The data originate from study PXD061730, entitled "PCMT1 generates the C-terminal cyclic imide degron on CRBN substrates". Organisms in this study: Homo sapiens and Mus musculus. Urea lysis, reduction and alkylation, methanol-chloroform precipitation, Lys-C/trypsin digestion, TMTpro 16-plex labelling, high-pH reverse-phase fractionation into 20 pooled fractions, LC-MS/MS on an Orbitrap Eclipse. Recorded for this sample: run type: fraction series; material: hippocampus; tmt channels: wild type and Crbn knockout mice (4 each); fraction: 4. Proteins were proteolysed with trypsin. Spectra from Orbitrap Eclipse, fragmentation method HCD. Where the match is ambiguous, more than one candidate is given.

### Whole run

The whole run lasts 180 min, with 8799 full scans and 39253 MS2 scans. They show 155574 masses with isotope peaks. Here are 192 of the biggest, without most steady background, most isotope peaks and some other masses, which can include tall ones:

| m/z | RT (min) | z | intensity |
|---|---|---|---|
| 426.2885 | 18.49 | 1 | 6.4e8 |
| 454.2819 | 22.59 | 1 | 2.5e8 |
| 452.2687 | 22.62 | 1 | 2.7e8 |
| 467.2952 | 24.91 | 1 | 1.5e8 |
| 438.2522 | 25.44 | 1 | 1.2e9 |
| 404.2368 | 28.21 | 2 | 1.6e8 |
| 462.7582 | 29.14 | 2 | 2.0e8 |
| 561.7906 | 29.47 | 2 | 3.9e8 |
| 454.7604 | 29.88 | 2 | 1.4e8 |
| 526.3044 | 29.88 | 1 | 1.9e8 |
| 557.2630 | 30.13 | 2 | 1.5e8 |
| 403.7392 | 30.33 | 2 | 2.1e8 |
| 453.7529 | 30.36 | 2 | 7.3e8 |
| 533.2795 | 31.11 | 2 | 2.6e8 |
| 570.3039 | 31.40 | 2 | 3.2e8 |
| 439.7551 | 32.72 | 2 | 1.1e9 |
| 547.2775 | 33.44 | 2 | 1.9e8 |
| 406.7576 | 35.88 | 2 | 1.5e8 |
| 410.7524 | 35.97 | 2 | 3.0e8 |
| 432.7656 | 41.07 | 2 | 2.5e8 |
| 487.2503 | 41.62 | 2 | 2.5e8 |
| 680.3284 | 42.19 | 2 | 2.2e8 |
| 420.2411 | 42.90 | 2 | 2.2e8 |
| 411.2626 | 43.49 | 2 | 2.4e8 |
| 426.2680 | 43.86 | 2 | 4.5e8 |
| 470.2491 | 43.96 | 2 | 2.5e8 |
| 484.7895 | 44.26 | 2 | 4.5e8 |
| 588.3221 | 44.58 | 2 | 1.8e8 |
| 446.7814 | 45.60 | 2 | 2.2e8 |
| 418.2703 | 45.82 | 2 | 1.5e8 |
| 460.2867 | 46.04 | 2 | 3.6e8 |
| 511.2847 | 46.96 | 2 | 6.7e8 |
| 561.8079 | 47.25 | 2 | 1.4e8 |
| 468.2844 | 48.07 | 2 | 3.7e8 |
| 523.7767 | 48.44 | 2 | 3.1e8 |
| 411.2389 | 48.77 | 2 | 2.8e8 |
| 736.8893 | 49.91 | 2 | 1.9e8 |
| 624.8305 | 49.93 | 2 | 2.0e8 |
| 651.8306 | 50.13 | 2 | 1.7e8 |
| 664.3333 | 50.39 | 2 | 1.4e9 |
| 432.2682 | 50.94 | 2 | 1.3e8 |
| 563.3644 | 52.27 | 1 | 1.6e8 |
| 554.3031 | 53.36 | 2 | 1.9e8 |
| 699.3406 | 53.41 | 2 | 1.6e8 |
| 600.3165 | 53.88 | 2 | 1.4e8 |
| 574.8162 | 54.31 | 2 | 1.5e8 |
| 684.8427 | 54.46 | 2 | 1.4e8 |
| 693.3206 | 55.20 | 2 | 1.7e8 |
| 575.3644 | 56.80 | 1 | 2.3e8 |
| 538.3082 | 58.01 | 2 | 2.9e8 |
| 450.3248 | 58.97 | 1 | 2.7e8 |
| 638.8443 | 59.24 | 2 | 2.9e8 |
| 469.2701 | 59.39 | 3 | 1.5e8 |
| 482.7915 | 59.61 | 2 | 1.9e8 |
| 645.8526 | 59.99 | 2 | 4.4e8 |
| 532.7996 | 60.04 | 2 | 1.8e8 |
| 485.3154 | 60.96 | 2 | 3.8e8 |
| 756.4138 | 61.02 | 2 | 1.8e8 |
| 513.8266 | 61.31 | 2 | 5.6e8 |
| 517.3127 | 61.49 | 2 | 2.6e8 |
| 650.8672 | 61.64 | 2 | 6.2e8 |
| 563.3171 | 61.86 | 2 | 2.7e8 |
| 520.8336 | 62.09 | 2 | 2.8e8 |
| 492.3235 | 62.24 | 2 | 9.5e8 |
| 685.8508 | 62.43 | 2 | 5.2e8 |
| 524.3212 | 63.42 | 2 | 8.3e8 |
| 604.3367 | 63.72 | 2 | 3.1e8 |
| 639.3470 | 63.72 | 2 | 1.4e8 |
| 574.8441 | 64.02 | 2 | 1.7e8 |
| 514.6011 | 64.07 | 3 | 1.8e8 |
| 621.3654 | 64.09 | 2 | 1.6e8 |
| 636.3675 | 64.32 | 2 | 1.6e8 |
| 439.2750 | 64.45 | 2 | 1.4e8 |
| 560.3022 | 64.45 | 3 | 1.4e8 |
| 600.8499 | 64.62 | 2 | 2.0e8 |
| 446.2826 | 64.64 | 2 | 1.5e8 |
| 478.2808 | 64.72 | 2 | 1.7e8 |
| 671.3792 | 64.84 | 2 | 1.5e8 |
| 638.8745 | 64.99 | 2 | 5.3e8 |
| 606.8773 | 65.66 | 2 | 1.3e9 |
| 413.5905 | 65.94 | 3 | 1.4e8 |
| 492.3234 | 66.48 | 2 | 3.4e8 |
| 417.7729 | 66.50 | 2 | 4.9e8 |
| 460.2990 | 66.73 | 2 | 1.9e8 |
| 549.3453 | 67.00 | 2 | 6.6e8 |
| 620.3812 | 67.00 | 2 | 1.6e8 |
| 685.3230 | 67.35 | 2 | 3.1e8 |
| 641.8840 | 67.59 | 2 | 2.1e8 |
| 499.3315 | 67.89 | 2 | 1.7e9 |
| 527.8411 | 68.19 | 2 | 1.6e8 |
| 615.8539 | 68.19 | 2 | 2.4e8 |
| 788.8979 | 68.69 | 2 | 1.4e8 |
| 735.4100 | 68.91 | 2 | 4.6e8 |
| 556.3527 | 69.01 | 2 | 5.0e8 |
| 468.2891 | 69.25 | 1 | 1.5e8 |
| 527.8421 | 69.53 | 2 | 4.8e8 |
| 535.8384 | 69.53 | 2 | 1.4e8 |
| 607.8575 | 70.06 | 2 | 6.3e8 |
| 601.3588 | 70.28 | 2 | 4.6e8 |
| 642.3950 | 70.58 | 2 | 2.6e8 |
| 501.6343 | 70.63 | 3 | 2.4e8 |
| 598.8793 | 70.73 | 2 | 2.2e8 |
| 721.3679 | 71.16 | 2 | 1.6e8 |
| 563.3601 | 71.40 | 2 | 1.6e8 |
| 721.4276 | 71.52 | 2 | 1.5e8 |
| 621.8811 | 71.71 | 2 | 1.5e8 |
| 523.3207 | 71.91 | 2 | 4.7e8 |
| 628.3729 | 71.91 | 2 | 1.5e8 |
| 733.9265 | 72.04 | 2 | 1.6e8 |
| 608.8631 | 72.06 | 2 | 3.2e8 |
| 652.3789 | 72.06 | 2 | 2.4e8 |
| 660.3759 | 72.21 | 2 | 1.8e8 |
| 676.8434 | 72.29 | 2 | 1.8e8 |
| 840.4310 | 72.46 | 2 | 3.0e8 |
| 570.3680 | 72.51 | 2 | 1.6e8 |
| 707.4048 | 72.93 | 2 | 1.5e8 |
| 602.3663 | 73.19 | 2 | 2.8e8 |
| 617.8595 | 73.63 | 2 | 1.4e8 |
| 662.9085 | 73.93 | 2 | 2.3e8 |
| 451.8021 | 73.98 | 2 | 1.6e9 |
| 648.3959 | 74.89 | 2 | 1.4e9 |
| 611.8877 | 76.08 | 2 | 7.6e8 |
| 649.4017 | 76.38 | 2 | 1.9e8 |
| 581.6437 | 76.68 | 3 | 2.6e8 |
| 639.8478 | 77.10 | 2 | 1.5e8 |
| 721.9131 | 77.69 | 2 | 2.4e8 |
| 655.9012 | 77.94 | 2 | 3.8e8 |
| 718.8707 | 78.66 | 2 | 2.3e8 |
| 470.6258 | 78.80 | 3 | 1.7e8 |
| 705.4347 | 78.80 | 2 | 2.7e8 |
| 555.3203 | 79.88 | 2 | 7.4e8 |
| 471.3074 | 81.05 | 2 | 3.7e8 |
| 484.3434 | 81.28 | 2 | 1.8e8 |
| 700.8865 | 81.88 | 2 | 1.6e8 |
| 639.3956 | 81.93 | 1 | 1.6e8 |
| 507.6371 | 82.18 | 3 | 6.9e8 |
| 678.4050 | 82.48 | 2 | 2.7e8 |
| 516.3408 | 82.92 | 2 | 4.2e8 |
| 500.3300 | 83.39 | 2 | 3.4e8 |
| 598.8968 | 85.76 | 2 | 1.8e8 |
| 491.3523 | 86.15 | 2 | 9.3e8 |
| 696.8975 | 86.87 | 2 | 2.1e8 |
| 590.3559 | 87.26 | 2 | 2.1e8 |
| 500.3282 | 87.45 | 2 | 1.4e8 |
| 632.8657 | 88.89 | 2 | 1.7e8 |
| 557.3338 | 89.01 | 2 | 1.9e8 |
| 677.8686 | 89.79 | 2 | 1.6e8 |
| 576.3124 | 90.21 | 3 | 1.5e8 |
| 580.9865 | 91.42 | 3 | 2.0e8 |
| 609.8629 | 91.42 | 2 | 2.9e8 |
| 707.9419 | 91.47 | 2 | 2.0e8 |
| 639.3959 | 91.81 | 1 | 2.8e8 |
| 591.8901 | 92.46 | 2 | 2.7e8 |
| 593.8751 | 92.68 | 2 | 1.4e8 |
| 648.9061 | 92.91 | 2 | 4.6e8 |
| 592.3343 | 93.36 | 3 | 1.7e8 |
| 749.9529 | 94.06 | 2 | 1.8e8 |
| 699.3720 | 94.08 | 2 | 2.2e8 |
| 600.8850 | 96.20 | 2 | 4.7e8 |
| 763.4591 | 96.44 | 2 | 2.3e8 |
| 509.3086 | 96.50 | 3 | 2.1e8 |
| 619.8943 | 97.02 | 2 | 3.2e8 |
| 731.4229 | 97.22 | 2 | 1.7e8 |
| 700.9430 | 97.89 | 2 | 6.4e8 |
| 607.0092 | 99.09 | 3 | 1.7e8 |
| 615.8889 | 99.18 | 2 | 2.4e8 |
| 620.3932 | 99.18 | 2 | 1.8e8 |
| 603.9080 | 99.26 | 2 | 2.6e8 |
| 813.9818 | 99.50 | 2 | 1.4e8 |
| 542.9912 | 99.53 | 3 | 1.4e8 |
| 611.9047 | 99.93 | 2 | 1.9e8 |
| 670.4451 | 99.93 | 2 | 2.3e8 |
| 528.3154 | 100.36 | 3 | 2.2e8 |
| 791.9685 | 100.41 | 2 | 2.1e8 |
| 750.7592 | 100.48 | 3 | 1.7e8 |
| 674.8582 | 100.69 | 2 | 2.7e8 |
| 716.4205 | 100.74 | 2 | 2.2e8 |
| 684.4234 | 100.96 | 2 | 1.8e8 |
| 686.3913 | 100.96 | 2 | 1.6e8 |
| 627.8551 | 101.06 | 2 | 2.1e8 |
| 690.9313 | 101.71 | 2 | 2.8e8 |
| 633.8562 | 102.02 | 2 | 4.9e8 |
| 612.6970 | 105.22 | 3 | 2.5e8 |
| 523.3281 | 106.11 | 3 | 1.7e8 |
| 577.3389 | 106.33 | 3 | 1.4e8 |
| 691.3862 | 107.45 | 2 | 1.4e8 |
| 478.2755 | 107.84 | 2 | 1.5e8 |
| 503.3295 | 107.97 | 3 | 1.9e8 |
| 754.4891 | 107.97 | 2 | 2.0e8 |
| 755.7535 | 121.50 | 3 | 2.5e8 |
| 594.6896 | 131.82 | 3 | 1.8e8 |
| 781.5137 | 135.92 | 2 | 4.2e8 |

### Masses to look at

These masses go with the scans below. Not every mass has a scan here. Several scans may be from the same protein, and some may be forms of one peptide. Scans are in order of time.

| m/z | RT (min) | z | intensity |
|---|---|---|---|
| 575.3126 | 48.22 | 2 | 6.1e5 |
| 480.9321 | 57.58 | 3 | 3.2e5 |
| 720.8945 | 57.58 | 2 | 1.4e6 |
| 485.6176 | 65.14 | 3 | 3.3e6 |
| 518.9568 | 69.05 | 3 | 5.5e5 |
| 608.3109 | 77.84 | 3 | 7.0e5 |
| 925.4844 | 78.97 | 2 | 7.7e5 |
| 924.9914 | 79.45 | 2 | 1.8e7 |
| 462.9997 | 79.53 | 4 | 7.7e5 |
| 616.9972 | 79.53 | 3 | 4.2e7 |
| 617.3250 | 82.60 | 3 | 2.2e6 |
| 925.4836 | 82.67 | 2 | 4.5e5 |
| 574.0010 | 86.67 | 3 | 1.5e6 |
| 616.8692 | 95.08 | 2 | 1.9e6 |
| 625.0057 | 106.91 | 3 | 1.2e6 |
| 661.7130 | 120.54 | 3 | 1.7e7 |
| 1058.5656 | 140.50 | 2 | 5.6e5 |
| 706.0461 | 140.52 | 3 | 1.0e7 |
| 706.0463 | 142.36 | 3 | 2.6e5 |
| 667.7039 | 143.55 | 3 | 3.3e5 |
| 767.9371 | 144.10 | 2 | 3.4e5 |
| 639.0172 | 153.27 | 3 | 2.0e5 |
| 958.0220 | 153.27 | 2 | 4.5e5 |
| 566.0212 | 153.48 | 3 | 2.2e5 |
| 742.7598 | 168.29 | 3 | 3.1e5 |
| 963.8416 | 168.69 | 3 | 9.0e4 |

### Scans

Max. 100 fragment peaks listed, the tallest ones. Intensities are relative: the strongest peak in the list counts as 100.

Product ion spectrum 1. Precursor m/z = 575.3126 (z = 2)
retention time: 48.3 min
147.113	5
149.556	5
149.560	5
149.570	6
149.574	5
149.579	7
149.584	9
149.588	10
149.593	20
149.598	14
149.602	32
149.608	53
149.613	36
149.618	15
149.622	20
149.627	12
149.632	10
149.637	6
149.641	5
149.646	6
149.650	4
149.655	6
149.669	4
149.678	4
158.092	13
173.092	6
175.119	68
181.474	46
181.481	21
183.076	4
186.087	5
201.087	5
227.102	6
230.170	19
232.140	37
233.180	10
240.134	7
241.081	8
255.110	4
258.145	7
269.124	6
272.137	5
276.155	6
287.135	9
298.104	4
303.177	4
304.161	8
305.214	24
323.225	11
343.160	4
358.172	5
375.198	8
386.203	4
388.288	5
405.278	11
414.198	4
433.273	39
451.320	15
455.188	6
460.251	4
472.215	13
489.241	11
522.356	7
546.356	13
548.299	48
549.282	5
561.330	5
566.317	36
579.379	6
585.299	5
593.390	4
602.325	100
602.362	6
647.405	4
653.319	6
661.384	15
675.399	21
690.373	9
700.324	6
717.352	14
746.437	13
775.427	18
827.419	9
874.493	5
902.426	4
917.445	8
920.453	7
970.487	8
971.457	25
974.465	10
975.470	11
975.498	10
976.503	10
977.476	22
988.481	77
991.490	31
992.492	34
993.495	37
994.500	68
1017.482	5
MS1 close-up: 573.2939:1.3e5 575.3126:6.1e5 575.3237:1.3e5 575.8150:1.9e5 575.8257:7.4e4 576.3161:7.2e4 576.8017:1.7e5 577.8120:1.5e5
Fragment annotation:
175.119,y1
304.161,y2
375.198,y3
489.241,y4
602.325,y5
717.352,y6
433.273,b1
548.299,b2
661.384,b3
775.427,b4
975.498,b6
158.092,y1-NH3
287.135,y2-NH3
358.172,y3-NH3
472.215,y4-NH3
585.299,y5-NH3
700.324,y6-NH3
405.278,a1
343.160,int. DLN
414.198,int. DLNA
305.214,cleaved tag
976.503,b6 isotope
Plausible peptides:
#1 (+304.21)-QDLNAER | 99%
From: Protein WWC2 (Wwc2, Q6NXJ0)

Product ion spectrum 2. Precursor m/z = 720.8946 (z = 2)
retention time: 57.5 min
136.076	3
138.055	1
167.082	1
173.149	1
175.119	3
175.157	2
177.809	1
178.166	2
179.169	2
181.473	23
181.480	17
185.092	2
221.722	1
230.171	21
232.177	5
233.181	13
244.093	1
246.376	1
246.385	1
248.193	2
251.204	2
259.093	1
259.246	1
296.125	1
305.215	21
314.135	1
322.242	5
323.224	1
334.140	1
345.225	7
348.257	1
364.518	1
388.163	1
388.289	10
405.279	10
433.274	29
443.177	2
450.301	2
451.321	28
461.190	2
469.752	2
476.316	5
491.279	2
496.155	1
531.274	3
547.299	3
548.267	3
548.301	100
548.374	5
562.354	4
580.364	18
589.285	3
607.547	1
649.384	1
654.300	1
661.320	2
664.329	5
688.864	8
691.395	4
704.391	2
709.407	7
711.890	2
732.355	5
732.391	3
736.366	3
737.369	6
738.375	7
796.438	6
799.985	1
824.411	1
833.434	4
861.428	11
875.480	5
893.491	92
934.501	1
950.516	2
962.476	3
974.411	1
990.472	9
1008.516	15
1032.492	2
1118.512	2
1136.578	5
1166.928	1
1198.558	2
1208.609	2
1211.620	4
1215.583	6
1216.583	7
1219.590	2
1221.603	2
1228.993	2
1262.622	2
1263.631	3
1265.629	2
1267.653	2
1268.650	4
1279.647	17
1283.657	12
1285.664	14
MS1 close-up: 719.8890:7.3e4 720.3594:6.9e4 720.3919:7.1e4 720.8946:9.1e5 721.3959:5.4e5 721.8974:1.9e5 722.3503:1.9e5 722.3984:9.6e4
Fragment annotation:
451.321,y1
580.364,y2
709.407,y3
796.438,y4
893.491,y5
1008.516,y6
433.274,b1
548.301,b2
732.391,b4
861.428,b5
990.472,b6
562.354,y2-H2O
691.395,y3-H2O
875.480,y5-H2O
531.274,b2-NH3
405.279,a1
704.391,a4
833.434,a5
962.476,a6
711.890,precursor-H2O^2+
167.082,int. PS-H2O
185.092,int. PS
259.093,int. EE
296.125,int. PSE-H2O
314.135,int. PSE
443.177,int. PSEE
305.215,cleaved tag
Plausible peptides:
#1 (+304.21)-QDPSEEK(+304.21) | 99%
From: Calsyntenin-1 (Clstn1, Q9EPL2)

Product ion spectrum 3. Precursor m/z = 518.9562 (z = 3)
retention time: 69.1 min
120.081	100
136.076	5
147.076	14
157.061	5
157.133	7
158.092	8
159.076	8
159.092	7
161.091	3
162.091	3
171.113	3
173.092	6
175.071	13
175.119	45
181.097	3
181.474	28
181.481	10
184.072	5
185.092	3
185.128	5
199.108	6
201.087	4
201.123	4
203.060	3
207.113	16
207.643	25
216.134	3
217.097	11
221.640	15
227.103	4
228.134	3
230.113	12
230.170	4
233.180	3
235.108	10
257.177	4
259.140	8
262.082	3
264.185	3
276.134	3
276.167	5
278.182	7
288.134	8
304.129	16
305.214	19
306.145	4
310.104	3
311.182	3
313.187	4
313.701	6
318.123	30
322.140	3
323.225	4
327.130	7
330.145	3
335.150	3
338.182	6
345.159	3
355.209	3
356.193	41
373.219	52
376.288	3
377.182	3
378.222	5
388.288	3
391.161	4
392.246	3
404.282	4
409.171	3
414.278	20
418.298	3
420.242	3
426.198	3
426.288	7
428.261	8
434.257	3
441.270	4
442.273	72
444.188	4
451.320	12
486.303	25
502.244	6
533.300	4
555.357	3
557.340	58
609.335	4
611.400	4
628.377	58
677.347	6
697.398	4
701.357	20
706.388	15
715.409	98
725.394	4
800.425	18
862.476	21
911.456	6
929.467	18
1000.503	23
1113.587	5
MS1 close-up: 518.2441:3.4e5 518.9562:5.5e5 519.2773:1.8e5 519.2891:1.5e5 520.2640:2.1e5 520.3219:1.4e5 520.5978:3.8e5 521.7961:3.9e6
Fragment annotation:
175.119,y1
276.167,y2
701.357,y6
800.425,y7
929.467,y8
1000.503,y9
1113.587,y10
442.273,b1
221.640,b1^2+
555.357,b2
278.182,b2^2+
313.701,b3^2+
378.222,b4^2+
158.092,y1-NH3
259.140,y2-NH3
911.456,y8-H2O
414.278,a1
327.130,int. S(-18.01)QE
426.198,int. EVS(-18.01)Q
305.214,cleaved tag
Plausible peptides:
#1 (+304.21)-HIAEVS(-18.01)QEVTR | 65%
#2 (+304.21)-HIAEVSQE(-18.01)VTR | 20%
#3 another sequence or form | 15%
The site of the modification is ambiguous.
From: Syntaxin-binding protein 1 (Stxbp1, O08599)

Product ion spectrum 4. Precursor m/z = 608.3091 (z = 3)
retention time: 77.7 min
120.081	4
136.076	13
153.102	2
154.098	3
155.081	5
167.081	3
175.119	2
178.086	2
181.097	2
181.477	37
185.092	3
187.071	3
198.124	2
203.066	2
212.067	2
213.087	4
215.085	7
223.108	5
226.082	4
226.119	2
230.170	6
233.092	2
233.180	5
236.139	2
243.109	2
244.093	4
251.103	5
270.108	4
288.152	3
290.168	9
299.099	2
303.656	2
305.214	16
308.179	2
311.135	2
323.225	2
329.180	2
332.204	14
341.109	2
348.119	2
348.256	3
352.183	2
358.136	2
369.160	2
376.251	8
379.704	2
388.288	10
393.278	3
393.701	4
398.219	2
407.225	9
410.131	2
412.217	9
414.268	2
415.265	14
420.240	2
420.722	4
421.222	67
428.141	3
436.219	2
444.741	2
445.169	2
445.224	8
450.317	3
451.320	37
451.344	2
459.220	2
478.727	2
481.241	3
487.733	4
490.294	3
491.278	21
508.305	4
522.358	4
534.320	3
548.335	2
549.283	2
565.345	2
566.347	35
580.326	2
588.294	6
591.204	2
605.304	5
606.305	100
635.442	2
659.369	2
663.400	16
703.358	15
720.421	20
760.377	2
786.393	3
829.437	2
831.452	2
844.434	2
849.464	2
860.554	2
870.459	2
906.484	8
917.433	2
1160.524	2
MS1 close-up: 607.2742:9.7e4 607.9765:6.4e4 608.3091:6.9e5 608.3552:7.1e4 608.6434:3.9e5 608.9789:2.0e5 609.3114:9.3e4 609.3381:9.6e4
Fragment annotation:
451.320,y1
566.347,y2
663.400,y3
332.204,y3^2+
720.421,y4
849.464,y5
906.484,y6
376.251,b1
491.278,b2
606.305,b3
703.358,b4
786.393,b5
917.433,b6
1160.524,b9
548.335,y2-H2O
831.452,y5-H2O
444.741,y6-H2O^2+
588.294,b3-H2O
348.256,a1
153.102,int. PT(-18.01)-CO
155.081,int. GP
181.097,int. PT(-18.01)
185.092,int. DP-CO
187.071,int. GE
213.087,int. DP
215.085,int. T(-18.01)M
226.082,int. GEG-H2O
244.093,int. GEG
270.108,int. GPD
369.160,int. PT(-18.01)MG
305.214,cleaved tag
Plausible peptides:
#1 (+304.21)-ADDPT(-18.01)MGEGPDK(+304.21) | 90%
From: Syntaxin-binding protein 1 (Stxbp1, O08599)

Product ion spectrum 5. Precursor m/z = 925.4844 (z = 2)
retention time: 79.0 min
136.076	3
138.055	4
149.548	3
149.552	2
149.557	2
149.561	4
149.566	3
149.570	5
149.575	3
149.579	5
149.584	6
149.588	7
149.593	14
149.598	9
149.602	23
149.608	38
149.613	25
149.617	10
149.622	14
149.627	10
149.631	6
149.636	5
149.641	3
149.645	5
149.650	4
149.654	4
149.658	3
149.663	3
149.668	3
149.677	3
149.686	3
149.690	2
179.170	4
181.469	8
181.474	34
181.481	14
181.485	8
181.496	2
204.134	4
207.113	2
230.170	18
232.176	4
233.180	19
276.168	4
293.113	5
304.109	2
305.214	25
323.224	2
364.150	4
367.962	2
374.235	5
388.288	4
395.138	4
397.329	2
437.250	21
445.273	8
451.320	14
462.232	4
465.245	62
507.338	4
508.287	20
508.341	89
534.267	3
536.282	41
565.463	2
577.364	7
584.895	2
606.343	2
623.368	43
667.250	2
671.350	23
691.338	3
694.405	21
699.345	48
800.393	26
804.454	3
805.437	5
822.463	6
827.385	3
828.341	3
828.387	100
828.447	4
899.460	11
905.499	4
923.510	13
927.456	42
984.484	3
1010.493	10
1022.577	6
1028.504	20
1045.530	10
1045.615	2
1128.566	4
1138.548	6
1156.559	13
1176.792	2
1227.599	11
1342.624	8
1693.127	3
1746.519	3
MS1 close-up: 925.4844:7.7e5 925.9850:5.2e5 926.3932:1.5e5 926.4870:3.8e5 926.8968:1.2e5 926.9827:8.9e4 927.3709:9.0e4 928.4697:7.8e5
Fragment annotation:
451.320,y1
508.341,y2
623.368,y3
694.405,y4
822.463,y5
923.510,y6
1022.577,y7
465.245,b1
536.282,b2
699.345,b3
828.387,b4
927.456,b5
1028.504,b6
1156.559,b7
1227.599,b8
1342.624,b9
606.343,y3-NH3
805.437,y5-NH3
905.499,y6-H2O
1010.493,b6-H2O
1138.548,b7-H2O
437.250,a1
508.287,a2
671.350,a3
800.393,a4
899.460,a5
1128.566,a7
293.113,int. YE
364.150,int. AYE
136.076,Y immonium
305.214,cleaved tag
Plausible peptides:
#1 (+304.21)-C(+57.02)AYEVTQAN(+0.98)GK(+304.21) | 99%
From: Syntaxin-binding protein 1 (Stxbp1, O08599)

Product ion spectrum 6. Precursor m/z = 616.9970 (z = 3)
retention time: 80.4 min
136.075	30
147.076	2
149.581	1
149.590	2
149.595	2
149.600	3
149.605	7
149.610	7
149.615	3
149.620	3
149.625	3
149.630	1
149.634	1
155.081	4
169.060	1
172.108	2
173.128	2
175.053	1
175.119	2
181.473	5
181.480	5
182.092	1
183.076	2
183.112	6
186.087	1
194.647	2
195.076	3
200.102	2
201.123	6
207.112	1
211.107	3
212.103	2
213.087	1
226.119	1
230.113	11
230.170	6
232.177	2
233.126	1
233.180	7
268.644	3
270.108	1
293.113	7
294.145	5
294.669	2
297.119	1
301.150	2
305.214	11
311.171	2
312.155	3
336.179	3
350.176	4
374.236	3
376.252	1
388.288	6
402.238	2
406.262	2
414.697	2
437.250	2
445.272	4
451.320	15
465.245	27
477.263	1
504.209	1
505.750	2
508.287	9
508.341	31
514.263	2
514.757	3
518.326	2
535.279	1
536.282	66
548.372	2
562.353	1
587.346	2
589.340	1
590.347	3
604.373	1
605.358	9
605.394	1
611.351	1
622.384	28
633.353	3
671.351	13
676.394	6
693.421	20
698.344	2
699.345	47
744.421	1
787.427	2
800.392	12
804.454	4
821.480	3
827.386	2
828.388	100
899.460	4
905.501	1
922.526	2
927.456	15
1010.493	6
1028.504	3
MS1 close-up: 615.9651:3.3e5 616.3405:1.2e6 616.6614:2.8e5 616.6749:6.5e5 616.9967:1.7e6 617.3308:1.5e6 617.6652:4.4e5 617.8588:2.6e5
Relative to scan 5, this peptide measures about 0.99 Da lighter. The peaks in common include scan 5's b1, b2, b3, b4, b5, b6, y1 and y2. Moved by the same mass: that scan's y3 to 622.384, y4 to 693.421, y5 to 821.480, y6 to 922.526.
Fragment annotation:
451.320,y1
508.341,y2
622.384,y3
693.421,y4
821.480,y5
922.526,y6
465.245,b1
536.282,b2
699.345,b3
828.388,b4
927.456,b5
1028.504,b6
604.373,y3-H2O
605.358,y3-NH3
676.394,y4-NH3
804.454,y5-NH3
905.501,y6-NH3
1010.493,b6-H2O
437.250,a1
508.287,a2
671.351,a3
800.392,a4
899.460,a5
172.108,int. QA-CO
173.128,int. VT-CO
183.112,int. VT-H2O
186.087,int. AN
200.102,int. QA
201.123,int. VT
212.103,int. TQ-H2O
230.113,int. TQ
293.113,int. YE
301.150,int. TQA
136.075,Y immonium
305.214,cleaved tag
Plausible peptides:
#1 (+304.21)-C(+57.02)AYEVTQANGK(+304.21) | 99%
From: Syntaxin-binding protein 1 (Stxbp1, O08599)

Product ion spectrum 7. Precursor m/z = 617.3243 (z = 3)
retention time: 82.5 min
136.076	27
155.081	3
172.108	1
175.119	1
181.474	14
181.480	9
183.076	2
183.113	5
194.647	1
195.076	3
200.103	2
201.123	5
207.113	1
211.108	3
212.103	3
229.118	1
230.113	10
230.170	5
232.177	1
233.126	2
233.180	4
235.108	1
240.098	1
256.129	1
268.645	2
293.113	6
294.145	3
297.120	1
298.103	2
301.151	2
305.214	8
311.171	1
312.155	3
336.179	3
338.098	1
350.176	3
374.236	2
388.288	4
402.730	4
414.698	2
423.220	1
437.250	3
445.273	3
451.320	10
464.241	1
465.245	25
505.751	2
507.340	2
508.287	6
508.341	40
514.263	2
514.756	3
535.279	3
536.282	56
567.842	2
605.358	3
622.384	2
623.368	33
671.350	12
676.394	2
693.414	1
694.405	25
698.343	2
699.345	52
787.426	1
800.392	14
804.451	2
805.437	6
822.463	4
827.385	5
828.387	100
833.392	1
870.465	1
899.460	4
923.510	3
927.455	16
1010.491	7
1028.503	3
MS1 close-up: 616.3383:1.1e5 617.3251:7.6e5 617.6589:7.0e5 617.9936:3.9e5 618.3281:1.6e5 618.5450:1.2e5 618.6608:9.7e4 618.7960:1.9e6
The same neutral mass as scan 5, in a different charge state, but 4 min later. The peaks in common include that scan's b5, b6, y1, y2, y3, y4, y5 and y6.
Fragment annotation:
451.320,y1
508.341,y2
623.368,y3
694.405,y4
822.463,y5
923.510,y6
465.245,b1
536.282,b2
699.345,b3
828.387,b4
927.455,b5
1028.503,b6
605.358,y3-H2O
676.394,y4-H2O
805.437,y5-NH3
1010.491,b6-H2O
437.250,a1
508.287,a2
671.350,a3
800.392,a4
899.460,a5
172.108,int. QA-CO
183.113,int. VT-H2O
200.103,int. QA
201.123,int. VT
207.113,int. AY-CO
211.108,int. EV-H2O
212.103,int. TQ-H2O
229.118,int. EV
230.113,int. TQ
235.108,int. AY
293.113,int. YE
301.151,int. TQA
136.076,Y immonium
305.214,cleaved tag
Plausible peptides:
#1 (+304.21)-C(+57.02)AYEVTQAN(+0.98)GK(+304.21) | 99%
From: Syntaxin-binding protein 1 (Stxbp1, O08599)

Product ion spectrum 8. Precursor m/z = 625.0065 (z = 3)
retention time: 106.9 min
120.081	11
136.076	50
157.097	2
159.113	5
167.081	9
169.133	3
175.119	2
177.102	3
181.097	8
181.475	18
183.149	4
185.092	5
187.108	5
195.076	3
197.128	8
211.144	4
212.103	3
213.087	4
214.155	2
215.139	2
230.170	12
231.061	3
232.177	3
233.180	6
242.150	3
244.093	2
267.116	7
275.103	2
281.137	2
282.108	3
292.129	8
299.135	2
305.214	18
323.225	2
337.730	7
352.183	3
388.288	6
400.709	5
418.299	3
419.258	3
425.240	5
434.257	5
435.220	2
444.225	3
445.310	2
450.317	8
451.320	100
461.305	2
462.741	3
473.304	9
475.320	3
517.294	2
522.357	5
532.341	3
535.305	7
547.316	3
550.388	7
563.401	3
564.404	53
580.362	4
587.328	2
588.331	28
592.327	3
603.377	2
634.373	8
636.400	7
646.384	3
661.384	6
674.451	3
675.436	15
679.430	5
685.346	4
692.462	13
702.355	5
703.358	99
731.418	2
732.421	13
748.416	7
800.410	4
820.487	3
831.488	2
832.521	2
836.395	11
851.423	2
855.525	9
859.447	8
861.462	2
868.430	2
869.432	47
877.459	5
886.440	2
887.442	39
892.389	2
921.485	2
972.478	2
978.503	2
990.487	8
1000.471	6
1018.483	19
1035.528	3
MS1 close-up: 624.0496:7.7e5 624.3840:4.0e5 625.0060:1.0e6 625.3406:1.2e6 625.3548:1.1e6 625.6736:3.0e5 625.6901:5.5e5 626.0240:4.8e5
Fragment annotation:
451.320,y1
564.404,y2
692.462,y3
855.525,y4
473.304,b2
588.331,b3
703.358,b4
800.410,b5
887.442,b6
1018.483,b7
674.451,y3-H2O
675.436,y3-NH3
685.346,b4-H2O
869.432,b6-H2O
1000.471,b7-H2O
445.310,a2
859.447,a6
990.487,a7
157.097,int. PS-CO
167.081,int. PS-H2O
185.092,int. PS
213.087,int. DP
214.155,int. QL-CO
231.061,int. DD
242.150,int. QL
292.129,int. YQ
136.076,Y immonium
305.214,cleaved tag
Plausible peptides:
#1 (+304.21)-PADDPSMYQLK(+304.21) | 99%
From: Talin-2 (Tln2, Q71LX4)

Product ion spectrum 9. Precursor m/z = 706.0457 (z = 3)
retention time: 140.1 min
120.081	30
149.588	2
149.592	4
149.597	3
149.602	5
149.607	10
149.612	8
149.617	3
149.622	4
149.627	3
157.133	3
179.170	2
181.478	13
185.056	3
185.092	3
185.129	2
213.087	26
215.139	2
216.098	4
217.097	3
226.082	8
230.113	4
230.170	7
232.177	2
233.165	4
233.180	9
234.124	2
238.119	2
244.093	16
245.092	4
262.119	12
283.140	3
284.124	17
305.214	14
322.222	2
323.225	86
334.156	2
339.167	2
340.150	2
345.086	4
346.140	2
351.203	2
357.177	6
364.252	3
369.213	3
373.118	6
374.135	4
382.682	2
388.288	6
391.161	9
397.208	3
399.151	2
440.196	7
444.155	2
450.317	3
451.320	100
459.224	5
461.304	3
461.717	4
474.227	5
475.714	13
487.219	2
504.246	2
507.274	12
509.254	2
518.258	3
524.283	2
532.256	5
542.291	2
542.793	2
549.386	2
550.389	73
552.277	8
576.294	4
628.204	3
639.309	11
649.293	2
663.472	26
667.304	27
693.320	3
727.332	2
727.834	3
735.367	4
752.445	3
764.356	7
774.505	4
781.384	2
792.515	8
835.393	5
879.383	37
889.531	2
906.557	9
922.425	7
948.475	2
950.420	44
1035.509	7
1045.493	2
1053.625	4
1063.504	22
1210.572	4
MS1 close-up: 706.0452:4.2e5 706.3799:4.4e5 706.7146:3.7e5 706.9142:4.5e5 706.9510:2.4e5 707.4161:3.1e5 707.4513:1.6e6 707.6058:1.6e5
Fragment annotation:
451.320,y1
550.389,y2
663.472,y3
792.515,y4
906.557,y5
1053.625,y6
507.274,b2
667.304,b3
764.356,b4
879.383,b5
950.420,b6
1063.504,b7
1210.572,b8
774.505,y4-H2O
889.531,y5-NH3
649.293,b3-H2O
1045.493,b7-H2O
639.309,a3
922.425,a6
1035.509,a7
157.133,int. AL-CO
185.092,int. PD-CO
185.129,int. AL
213.087,int. PD
216.098,int. NE-CO
226.082,int. NE-H2O
234.124,int. FN-CO
244.093,int. NE
262.119,int. FN
284.124,int. PDA
339.167,int. NEL-H2O
357.177,int. NEL
373.118,int. C(+57.02)PD
391.161,int. FNE
397.208,int. PDAL
444.155,int. C(+57.02)PDA
504.246,int. LFNE
120.081,F immonium
305.214,cleaved tag
Plausible peptides:
#1 (+304.21)-DSC(+57.02)PDALFNELVK(+304.21) | 99%
From: Syntaxin-binding protein 1 (Stxbp1, O08599)

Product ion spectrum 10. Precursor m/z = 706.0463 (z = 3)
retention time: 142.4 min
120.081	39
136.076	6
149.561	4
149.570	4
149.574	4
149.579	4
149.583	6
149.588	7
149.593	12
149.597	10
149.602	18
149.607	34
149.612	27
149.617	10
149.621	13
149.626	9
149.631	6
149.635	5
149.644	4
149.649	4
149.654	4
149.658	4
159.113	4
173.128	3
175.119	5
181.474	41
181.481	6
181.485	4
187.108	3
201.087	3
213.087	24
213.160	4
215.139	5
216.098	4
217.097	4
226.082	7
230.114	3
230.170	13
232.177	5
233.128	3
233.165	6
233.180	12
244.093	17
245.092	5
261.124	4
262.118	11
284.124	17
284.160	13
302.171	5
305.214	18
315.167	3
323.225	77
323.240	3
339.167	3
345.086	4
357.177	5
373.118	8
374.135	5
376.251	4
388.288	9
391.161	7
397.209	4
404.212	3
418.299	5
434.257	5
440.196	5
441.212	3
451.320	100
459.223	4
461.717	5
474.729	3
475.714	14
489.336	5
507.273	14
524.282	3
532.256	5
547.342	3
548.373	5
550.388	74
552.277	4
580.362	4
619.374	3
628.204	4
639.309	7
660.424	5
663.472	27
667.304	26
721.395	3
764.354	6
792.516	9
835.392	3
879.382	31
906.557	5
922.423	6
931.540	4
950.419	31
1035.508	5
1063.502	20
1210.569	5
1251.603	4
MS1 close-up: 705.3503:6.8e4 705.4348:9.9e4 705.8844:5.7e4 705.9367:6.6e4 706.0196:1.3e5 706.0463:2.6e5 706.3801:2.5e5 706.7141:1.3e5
Same precursor as scan 9, but 2 min later. Recurring here: that scan's b6, b7, b8, y1, y2, y3, y4 and y5.
Fragment annotation:
451.320,y1
550.388,y2
663.472,y3
792.516,y4
906.557,y5
619.374,y8^2+
507.273,b2
667.304,b3
764.354,b4
879.382,b5
950.419,b6
1063.502,b7
1210.569,b8
639.309,a3
922.423,a6
1035.508,a7
284.124,int. PDA
339.167,int. NEL-H2O
357.177,int. NEL
373.118,int. C(+57.02)PD
391.161,int. FNE
397.209,int. PDAL
120.081,F immonium
305.214,cleaved tag
Plausible peptides:
#1 (+304.21)-DSC(+57.02)PDALFNELVK(+304.21) | 99%
From: Syntaxin-binding protein 1 (Stxbp1, O08599)

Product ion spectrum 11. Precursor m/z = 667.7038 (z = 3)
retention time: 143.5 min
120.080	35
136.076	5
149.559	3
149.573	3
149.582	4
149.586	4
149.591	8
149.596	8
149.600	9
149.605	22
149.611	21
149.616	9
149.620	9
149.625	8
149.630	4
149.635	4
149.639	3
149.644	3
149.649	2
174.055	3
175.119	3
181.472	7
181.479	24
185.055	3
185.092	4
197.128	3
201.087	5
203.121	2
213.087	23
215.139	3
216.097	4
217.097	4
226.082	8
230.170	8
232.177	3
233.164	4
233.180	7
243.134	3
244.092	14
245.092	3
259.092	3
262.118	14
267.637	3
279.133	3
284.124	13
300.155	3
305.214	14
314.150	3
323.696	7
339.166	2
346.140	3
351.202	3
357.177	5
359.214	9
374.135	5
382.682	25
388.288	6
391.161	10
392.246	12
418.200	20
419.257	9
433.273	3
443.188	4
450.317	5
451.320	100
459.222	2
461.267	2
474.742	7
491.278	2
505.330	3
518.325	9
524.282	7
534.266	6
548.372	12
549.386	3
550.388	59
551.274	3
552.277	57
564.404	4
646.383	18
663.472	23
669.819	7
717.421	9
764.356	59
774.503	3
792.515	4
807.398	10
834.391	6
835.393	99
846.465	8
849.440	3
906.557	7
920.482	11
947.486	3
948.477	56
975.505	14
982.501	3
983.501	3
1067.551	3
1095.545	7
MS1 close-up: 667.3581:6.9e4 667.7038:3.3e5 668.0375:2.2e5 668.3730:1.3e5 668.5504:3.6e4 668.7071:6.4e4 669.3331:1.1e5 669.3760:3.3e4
Compared with scan 9, the neutral mass is about 115.03 Da lighter. The peaks in common include that scan's y1, y2, y3, y4 and y5. Shifted by that mass: scan 9's b2 to 392.246 (b1 here), b3 to 552.277 (b2 here), b5 to 764.356 (b4 here), b6 to 835.393 (b5 here), b7 to 948.477 (b6 here).
Fragment annotation:
451.320,y1
550.388,y2
663.472,y3
792.515,y4
906.557,y5
392.246,b1
552.277,b2
764.356,b4
835.393,b5
948.477,b6
1095.545,b7
774.503,y4-H2O
534.266,b2-H2O
524.282,a2
807.398,a5
920.482,a6
1067.551,a7
185.092,int. PD-CO
213.087,int. PD
215.139,int. EL-CO
216.097,int. NE-CO
226.082,int. NE-H2O
243.134,int. EL
244.092,int. NE
262.118,int. FN
284.124,int. PDA
300.155,int. DAL
339.166,int. NEL-H2O
357.177,int. NEL
391.161,int. FNE
120.080,F immonium
305.214,cleaved tag
Plausible peptides:
#1 (+304.21)-SC(+57.02)PDALFNELVK(+304.21) | 99%
From: Syntaxin-binding protein 1 (Stxbp1, O08599)

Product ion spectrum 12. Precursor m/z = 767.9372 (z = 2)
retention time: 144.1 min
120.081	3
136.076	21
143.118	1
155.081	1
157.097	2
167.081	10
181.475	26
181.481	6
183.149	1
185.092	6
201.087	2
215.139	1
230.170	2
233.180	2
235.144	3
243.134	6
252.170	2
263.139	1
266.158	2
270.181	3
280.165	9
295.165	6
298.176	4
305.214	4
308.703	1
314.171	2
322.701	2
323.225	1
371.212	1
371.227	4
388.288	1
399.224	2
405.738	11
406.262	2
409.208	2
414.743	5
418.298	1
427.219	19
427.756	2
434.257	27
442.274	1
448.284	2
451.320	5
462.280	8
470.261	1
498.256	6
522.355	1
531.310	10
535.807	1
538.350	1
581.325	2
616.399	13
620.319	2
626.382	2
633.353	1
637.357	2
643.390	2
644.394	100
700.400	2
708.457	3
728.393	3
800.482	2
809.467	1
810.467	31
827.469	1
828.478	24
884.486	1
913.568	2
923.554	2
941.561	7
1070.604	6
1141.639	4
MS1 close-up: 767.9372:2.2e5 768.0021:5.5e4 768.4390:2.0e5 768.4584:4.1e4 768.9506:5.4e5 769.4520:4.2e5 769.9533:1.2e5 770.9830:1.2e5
Fragment annotation:
295.165,y2
434.257,b1
531.310,b2
644.394,b3
828.478,b5
941.561,b6
1070.604,b7
1141.639,b8
626.382,b3-H2O
810.467,b5-H2O
923.554,b6-H2O
406.262,a1
616.399,a3
800.482,a5
913.568,a6
157.097,int. PS-CO
167.081,int. PS-H2O
185.092,int. PS
201.087,int. EA
215.139,int. LE-CO
235.144,int. VY-CO
243.134,int. LE
263.139,int. VY
280.165,int. LPS-H2O
298.176,int. LPS
314.171,int. LEA
427.219,int. PSLE
498.256,int. PSLEA
637.357,int. PLPSLE
136.076,Y immonium
305.214,cleaved tag
Plausible peptides:
#1 (+304.21)-EPLPSLEAVYL | 99%
From: Syntaxin-binding protein 1 (Stxbp1, O08599)

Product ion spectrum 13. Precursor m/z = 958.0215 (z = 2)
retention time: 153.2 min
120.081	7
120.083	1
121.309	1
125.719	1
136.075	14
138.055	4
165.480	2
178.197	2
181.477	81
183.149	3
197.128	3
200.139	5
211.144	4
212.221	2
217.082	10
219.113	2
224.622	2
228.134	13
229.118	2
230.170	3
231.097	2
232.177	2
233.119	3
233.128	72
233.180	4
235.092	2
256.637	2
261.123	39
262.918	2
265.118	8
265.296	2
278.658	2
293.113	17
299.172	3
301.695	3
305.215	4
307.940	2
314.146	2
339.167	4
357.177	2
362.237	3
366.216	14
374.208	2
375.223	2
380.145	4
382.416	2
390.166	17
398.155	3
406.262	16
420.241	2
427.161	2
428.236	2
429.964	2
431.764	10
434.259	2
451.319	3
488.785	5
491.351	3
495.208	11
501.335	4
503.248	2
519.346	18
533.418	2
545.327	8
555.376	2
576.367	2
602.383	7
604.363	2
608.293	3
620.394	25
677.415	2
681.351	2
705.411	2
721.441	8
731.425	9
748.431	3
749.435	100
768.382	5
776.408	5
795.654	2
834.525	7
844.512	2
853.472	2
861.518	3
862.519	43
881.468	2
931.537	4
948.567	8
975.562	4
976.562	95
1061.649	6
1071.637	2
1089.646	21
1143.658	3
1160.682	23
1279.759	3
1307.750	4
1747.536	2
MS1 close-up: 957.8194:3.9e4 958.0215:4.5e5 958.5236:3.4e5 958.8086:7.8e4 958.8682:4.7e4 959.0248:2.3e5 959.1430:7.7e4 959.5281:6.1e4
Fragment annotation:
235.092,y2
398.155,y3
495.208,y4
608.293,y5
406.262,b1
519.346,b2
620.394,b3
749.435,b4
862.519,b5
976.562,b6
1089.646,b7
1160.682,b8
1307.750,b9
217.082,y2-H2O
380.145,y3-H2O
501.335,b2-H2O
602.383,b3-H2O
731.425,b4-H2O
844.512,b5-H2O
1071.637,b7-H2O
1143.658,b8-NH3
491.351,a2
721.441,a4
834.525,a5
948.567,a6
1061.649,a7
1279.759,a9
183.149,int. LP-CO
200.139,int. IN-CO
211.144,int. LP
219.113,int. AF
228.134,int. IN
231.097,int. TE
233.128,int. PY-CO
261.123,int. PY
265.118,int. YE-CO
293.113,int. YE
299.172,int. NIA
339.167,int. EIN-H2O
357.177,int. EIN
374.208,int. LPY
390.166,int. PYE
503.248,int. LPYE
120.081,F immonium
136.075,Y immonium
305.215,cleaved tag
Plausible peptides:
#1 (+304.21)-TLTEINIAFLPYES | 99%
From: Syntaxin-binding protein 1 (Stxbp1, O08599)

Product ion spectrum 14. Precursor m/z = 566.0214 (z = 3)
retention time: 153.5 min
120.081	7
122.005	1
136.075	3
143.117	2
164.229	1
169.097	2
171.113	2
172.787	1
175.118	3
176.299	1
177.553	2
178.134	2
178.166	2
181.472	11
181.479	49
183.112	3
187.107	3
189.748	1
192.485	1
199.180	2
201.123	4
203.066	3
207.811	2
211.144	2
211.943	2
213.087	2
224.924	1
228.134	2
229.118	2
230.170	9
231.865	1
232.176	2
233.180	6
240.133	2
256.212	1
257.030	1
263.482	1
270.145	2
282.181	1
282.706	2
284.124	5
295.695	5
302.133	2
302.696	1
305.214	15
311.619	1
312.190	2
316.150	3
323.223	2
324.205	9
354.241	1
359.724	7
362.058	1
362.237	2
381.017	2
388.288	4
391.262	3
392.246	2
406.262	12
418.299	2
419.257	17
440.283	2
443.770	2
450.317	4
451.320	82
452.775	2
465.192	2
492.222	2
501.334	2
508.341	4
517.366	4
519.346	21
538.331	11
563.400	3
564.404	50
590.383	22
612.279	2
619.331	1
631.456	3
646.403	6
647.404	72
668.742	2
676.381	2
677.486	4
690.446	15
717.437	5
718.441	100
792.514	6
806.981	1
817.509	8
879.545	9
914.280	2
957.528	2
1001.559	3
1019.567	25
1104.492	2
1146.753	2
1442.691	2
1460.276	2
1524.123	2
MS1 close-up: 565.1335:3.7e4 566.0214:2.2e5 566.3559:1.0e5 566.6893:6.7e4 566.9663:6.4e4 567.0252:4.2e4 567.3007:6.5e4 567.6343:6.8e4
Fragment annotation:
451.320,y1
564.404,y2
282.706,y2^2+
677.486,y3
792.514,y4
879.545,y5
406.262,b1
519.346,b2
590.383,b3
647.404,b4
718.441,b5
817.509,b6
1019.567,b8
501.334,b2-H2O
1001.559,b8-H2O
690.446,a5
143.117,int. AV-CO
169.097,int. VS-H2O
171.113,int. AV
187.107,int. VS
201.123,int. DL-CO
203.066,int. SD
228.134,int. GAV
229.118,int. DL
284.124,int. VSD-H2O
302.133,int. VSD
316.150,int. SDL
305.214,cleaved tag
Plausible peptides:
#1 (+304.21)-TLAGAVSDLLK(+304.21) | 99%
From: Talin-2 (Tln2, Q71LX4)

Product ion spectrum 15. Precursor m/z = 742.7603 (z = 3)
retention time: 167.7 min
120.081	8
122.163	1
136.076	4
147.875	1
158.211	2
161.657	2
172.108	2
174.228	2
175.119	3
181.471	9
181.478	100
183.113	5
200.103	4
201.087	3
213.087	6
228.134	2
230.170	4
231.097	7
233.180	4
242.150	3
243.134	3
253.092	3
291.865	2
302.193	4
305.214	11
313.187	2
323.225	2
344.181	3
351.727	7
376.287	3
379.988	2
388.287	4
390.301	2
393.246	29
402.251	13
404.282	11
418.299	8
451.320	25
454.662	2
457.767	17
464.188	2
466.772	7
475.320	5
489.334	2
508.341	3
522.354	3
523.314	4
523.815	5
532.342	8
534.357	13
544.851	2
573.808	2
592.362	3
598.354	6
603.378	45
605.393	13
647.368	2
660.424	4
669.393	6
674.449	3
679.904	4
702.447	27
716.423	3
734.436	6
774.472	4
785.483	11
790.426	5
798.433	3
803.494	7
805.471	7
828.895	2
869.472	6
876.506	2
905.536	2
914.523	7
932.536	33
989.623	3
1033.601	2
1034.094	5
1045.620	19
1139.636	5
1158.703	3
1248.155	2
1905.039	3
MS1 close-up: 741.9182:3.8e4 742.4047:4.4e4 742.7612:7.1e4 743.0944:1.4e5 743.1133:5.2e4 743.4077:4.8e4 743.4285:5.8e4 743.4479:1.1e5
Fragment annotation:
451.320,y1
598.354,y2
669.393,y3
798.433,y4
869.472,y5
404.282,b1
475.320,b2
532.342,b3
603.378,b4
702.447,b5
803.494,b6
932.536,b7
1045.620,b8
1158.703,b9
534.357,y2-CH4SO
605.393,y3-CH4SO
734.436,y4-CH4SO
805.471,y5-CH4SO
876.506,y6-CH4SO
785.483,b6-H2O
914.523,b7-H2O
376.287,a1
674.449,a5
200.103,int. AGA
228.134,int. GAV
313.187,int. IQA
344.181,int. TEL
305.214,cleaved tag
Plausible peptides:
#1 (+304.21)-VAGAVTELIQAAEAM(+15.99)K(+304.21) | 99%
From: Talin-2 (Tln2, Q71LX4)

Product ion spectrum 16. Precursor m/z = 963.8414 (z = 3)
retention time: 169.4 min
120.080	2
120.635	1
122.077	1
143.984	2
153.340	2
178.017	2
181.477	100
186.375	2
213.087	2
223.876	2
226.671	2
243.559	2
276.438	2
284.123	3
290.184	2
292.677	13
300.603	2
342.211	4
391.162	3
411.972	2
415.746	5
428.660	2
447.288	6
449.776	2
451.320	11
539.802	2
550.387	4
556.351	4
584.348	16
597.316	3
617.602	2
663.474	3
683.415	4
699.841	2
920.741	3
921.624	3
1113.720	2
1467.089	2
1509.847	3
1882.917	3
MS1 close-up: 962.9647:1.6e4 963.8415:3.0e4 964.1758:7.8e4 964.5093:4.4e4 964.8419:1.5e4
Against scan 10, this peptide measures about 773.39 Da heavier. The peaks in common include scan 10's y1, y2 and y3.
Fragment annotation:
451.320,y1
550.387,y2
663.474,y3
447.288,b2
584.348,b3
292.677,b3^2+
683.415,b4
342.211,b4^2+
415.746,b5^2+
539.802,b7^2+
597.316,b8^2+
556.351,a3
284.123,int. PDA
391.162,int. FNE
120.080,F immonium
Plausible peptides:
#1 (+304.21)-AAHVFFTDSC(+57.02)PDALFNELVK(+304.21) | 90%
From: Syntaxin-binding protein 1 (Stxbp1, O08599)

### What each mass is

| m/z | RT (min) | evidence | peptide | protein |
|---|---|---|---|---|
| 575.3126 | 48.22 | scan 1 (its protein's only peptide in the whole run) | (+304.21)-QDLNAER | Wwc2 (rests on one peptide) |
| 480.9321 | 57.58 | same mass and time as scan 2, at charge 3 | (+304.21)-QDPSEEK(+304.21) | Clstn1 |
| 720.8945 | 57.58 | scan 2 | (+304.21)-QDPSEEK(+304.21) | Clstn1 |
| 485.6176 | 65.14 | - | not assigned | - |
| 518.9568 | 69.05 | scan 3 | (+304.21)-HIAEVS(-18.01)QEVTR (site uncertain) | Stxbp1 |
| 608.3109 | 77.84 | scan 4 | (+304.21)-ADDPT(-18.01)MGEGPDK(+304.21) | Stxbp1 |
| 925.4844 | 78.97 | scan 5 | (+304.21)-C(+57.02)AYEVTQAN(+0.98)GK(+304.21) | Stxbp1 |
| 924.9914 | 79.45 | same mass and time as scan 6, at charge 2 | (+304.21)-C(+57.02)AYEVTQANGK(+304.21) | Stxbp1 |
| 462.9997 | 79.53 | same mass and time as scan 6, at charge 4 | (+304.21)-C(+57.02)AYEVTQANGK(+304.21) | Stxbp1 |
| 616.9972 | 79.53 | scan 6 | (+304.21)-C(+57.02)AYEVTQANGK(+304.21) | Stxbp1 |
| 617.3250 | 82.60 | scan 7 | (+304.21)-C(+57.02)AYEVTQAN(+0.98)GK(+304.21) | Stxbp1 |
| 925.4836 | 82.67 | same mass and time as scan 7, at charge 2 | (+304.21)-C(+57.02)AYEVTQAN(+0.98)GK(+304.21) | Stxbp1 |
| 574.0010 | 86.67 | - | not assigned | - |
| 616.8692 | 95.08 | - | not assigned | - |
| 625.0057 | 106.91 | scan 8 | (+304.21)-PADDPSMYQLK(+304.21) | Tln2 |
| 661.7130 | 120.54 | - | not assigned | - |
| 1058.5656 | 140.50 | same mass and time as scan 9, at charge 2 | (+304.21)-DSC(+57.02)PDALFNELVK(+304.21) | Stxbp1 |
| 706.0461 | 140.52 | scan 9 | (+304.21)-DSC(+57.02)PDALFNELVK(+304.21) | Stxbp1 |
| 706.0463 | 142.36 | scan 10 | (+304.21)-DSC(+57.02)PDALFNELVK(+304.21) | Stxbp1 |
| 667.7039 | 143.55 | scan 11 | (+304.21)-SC(+57.02)PDALFNELVK(+304.21) | Stxbp1 |
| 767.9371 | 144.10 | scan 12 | (+304.21)-EPLPSLEAVYL | Stxbp1 |
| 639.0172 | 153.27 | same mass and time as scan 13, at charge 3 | (+304.21)-TLTEINIAFLPYES | Stxbp1 |
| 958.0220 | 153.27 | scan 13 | (+304.21)-TLTEINIAFLPYES | Stxbp1 |
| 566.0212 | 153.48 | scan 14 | (+304.21)-TLAGAVSDLLK(+304.21) | Tln2 |
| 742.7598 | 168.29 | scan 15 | (+304.21)-VAGAVTELIQAAEAM(+15.99)K(+304.21) | Tln2 |
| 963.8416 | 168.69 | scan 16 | (+304.21)-AAHVFFTDSC(+57.02)PDALFNELVK(+304.21) | Stxbp1 |

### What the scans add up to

- Scans 3, 4, 5, 6, 7, 9, 10, 11, 12, 13 and 16: 8 peptides of Syntaxin-binding protein 1 (Stxbp1, O08599). These scans cover residues 66-76, 101-120, 129-142, 214-225, 295-305 and 552-562 of its 594 residues.
- Scans 8, 14 and 15: 3 peptides of Talin-2 (Tln2, Q71LX4). These scans cover residues 618-628, 2017-2027 and 2188-2203 of its 2375 residues.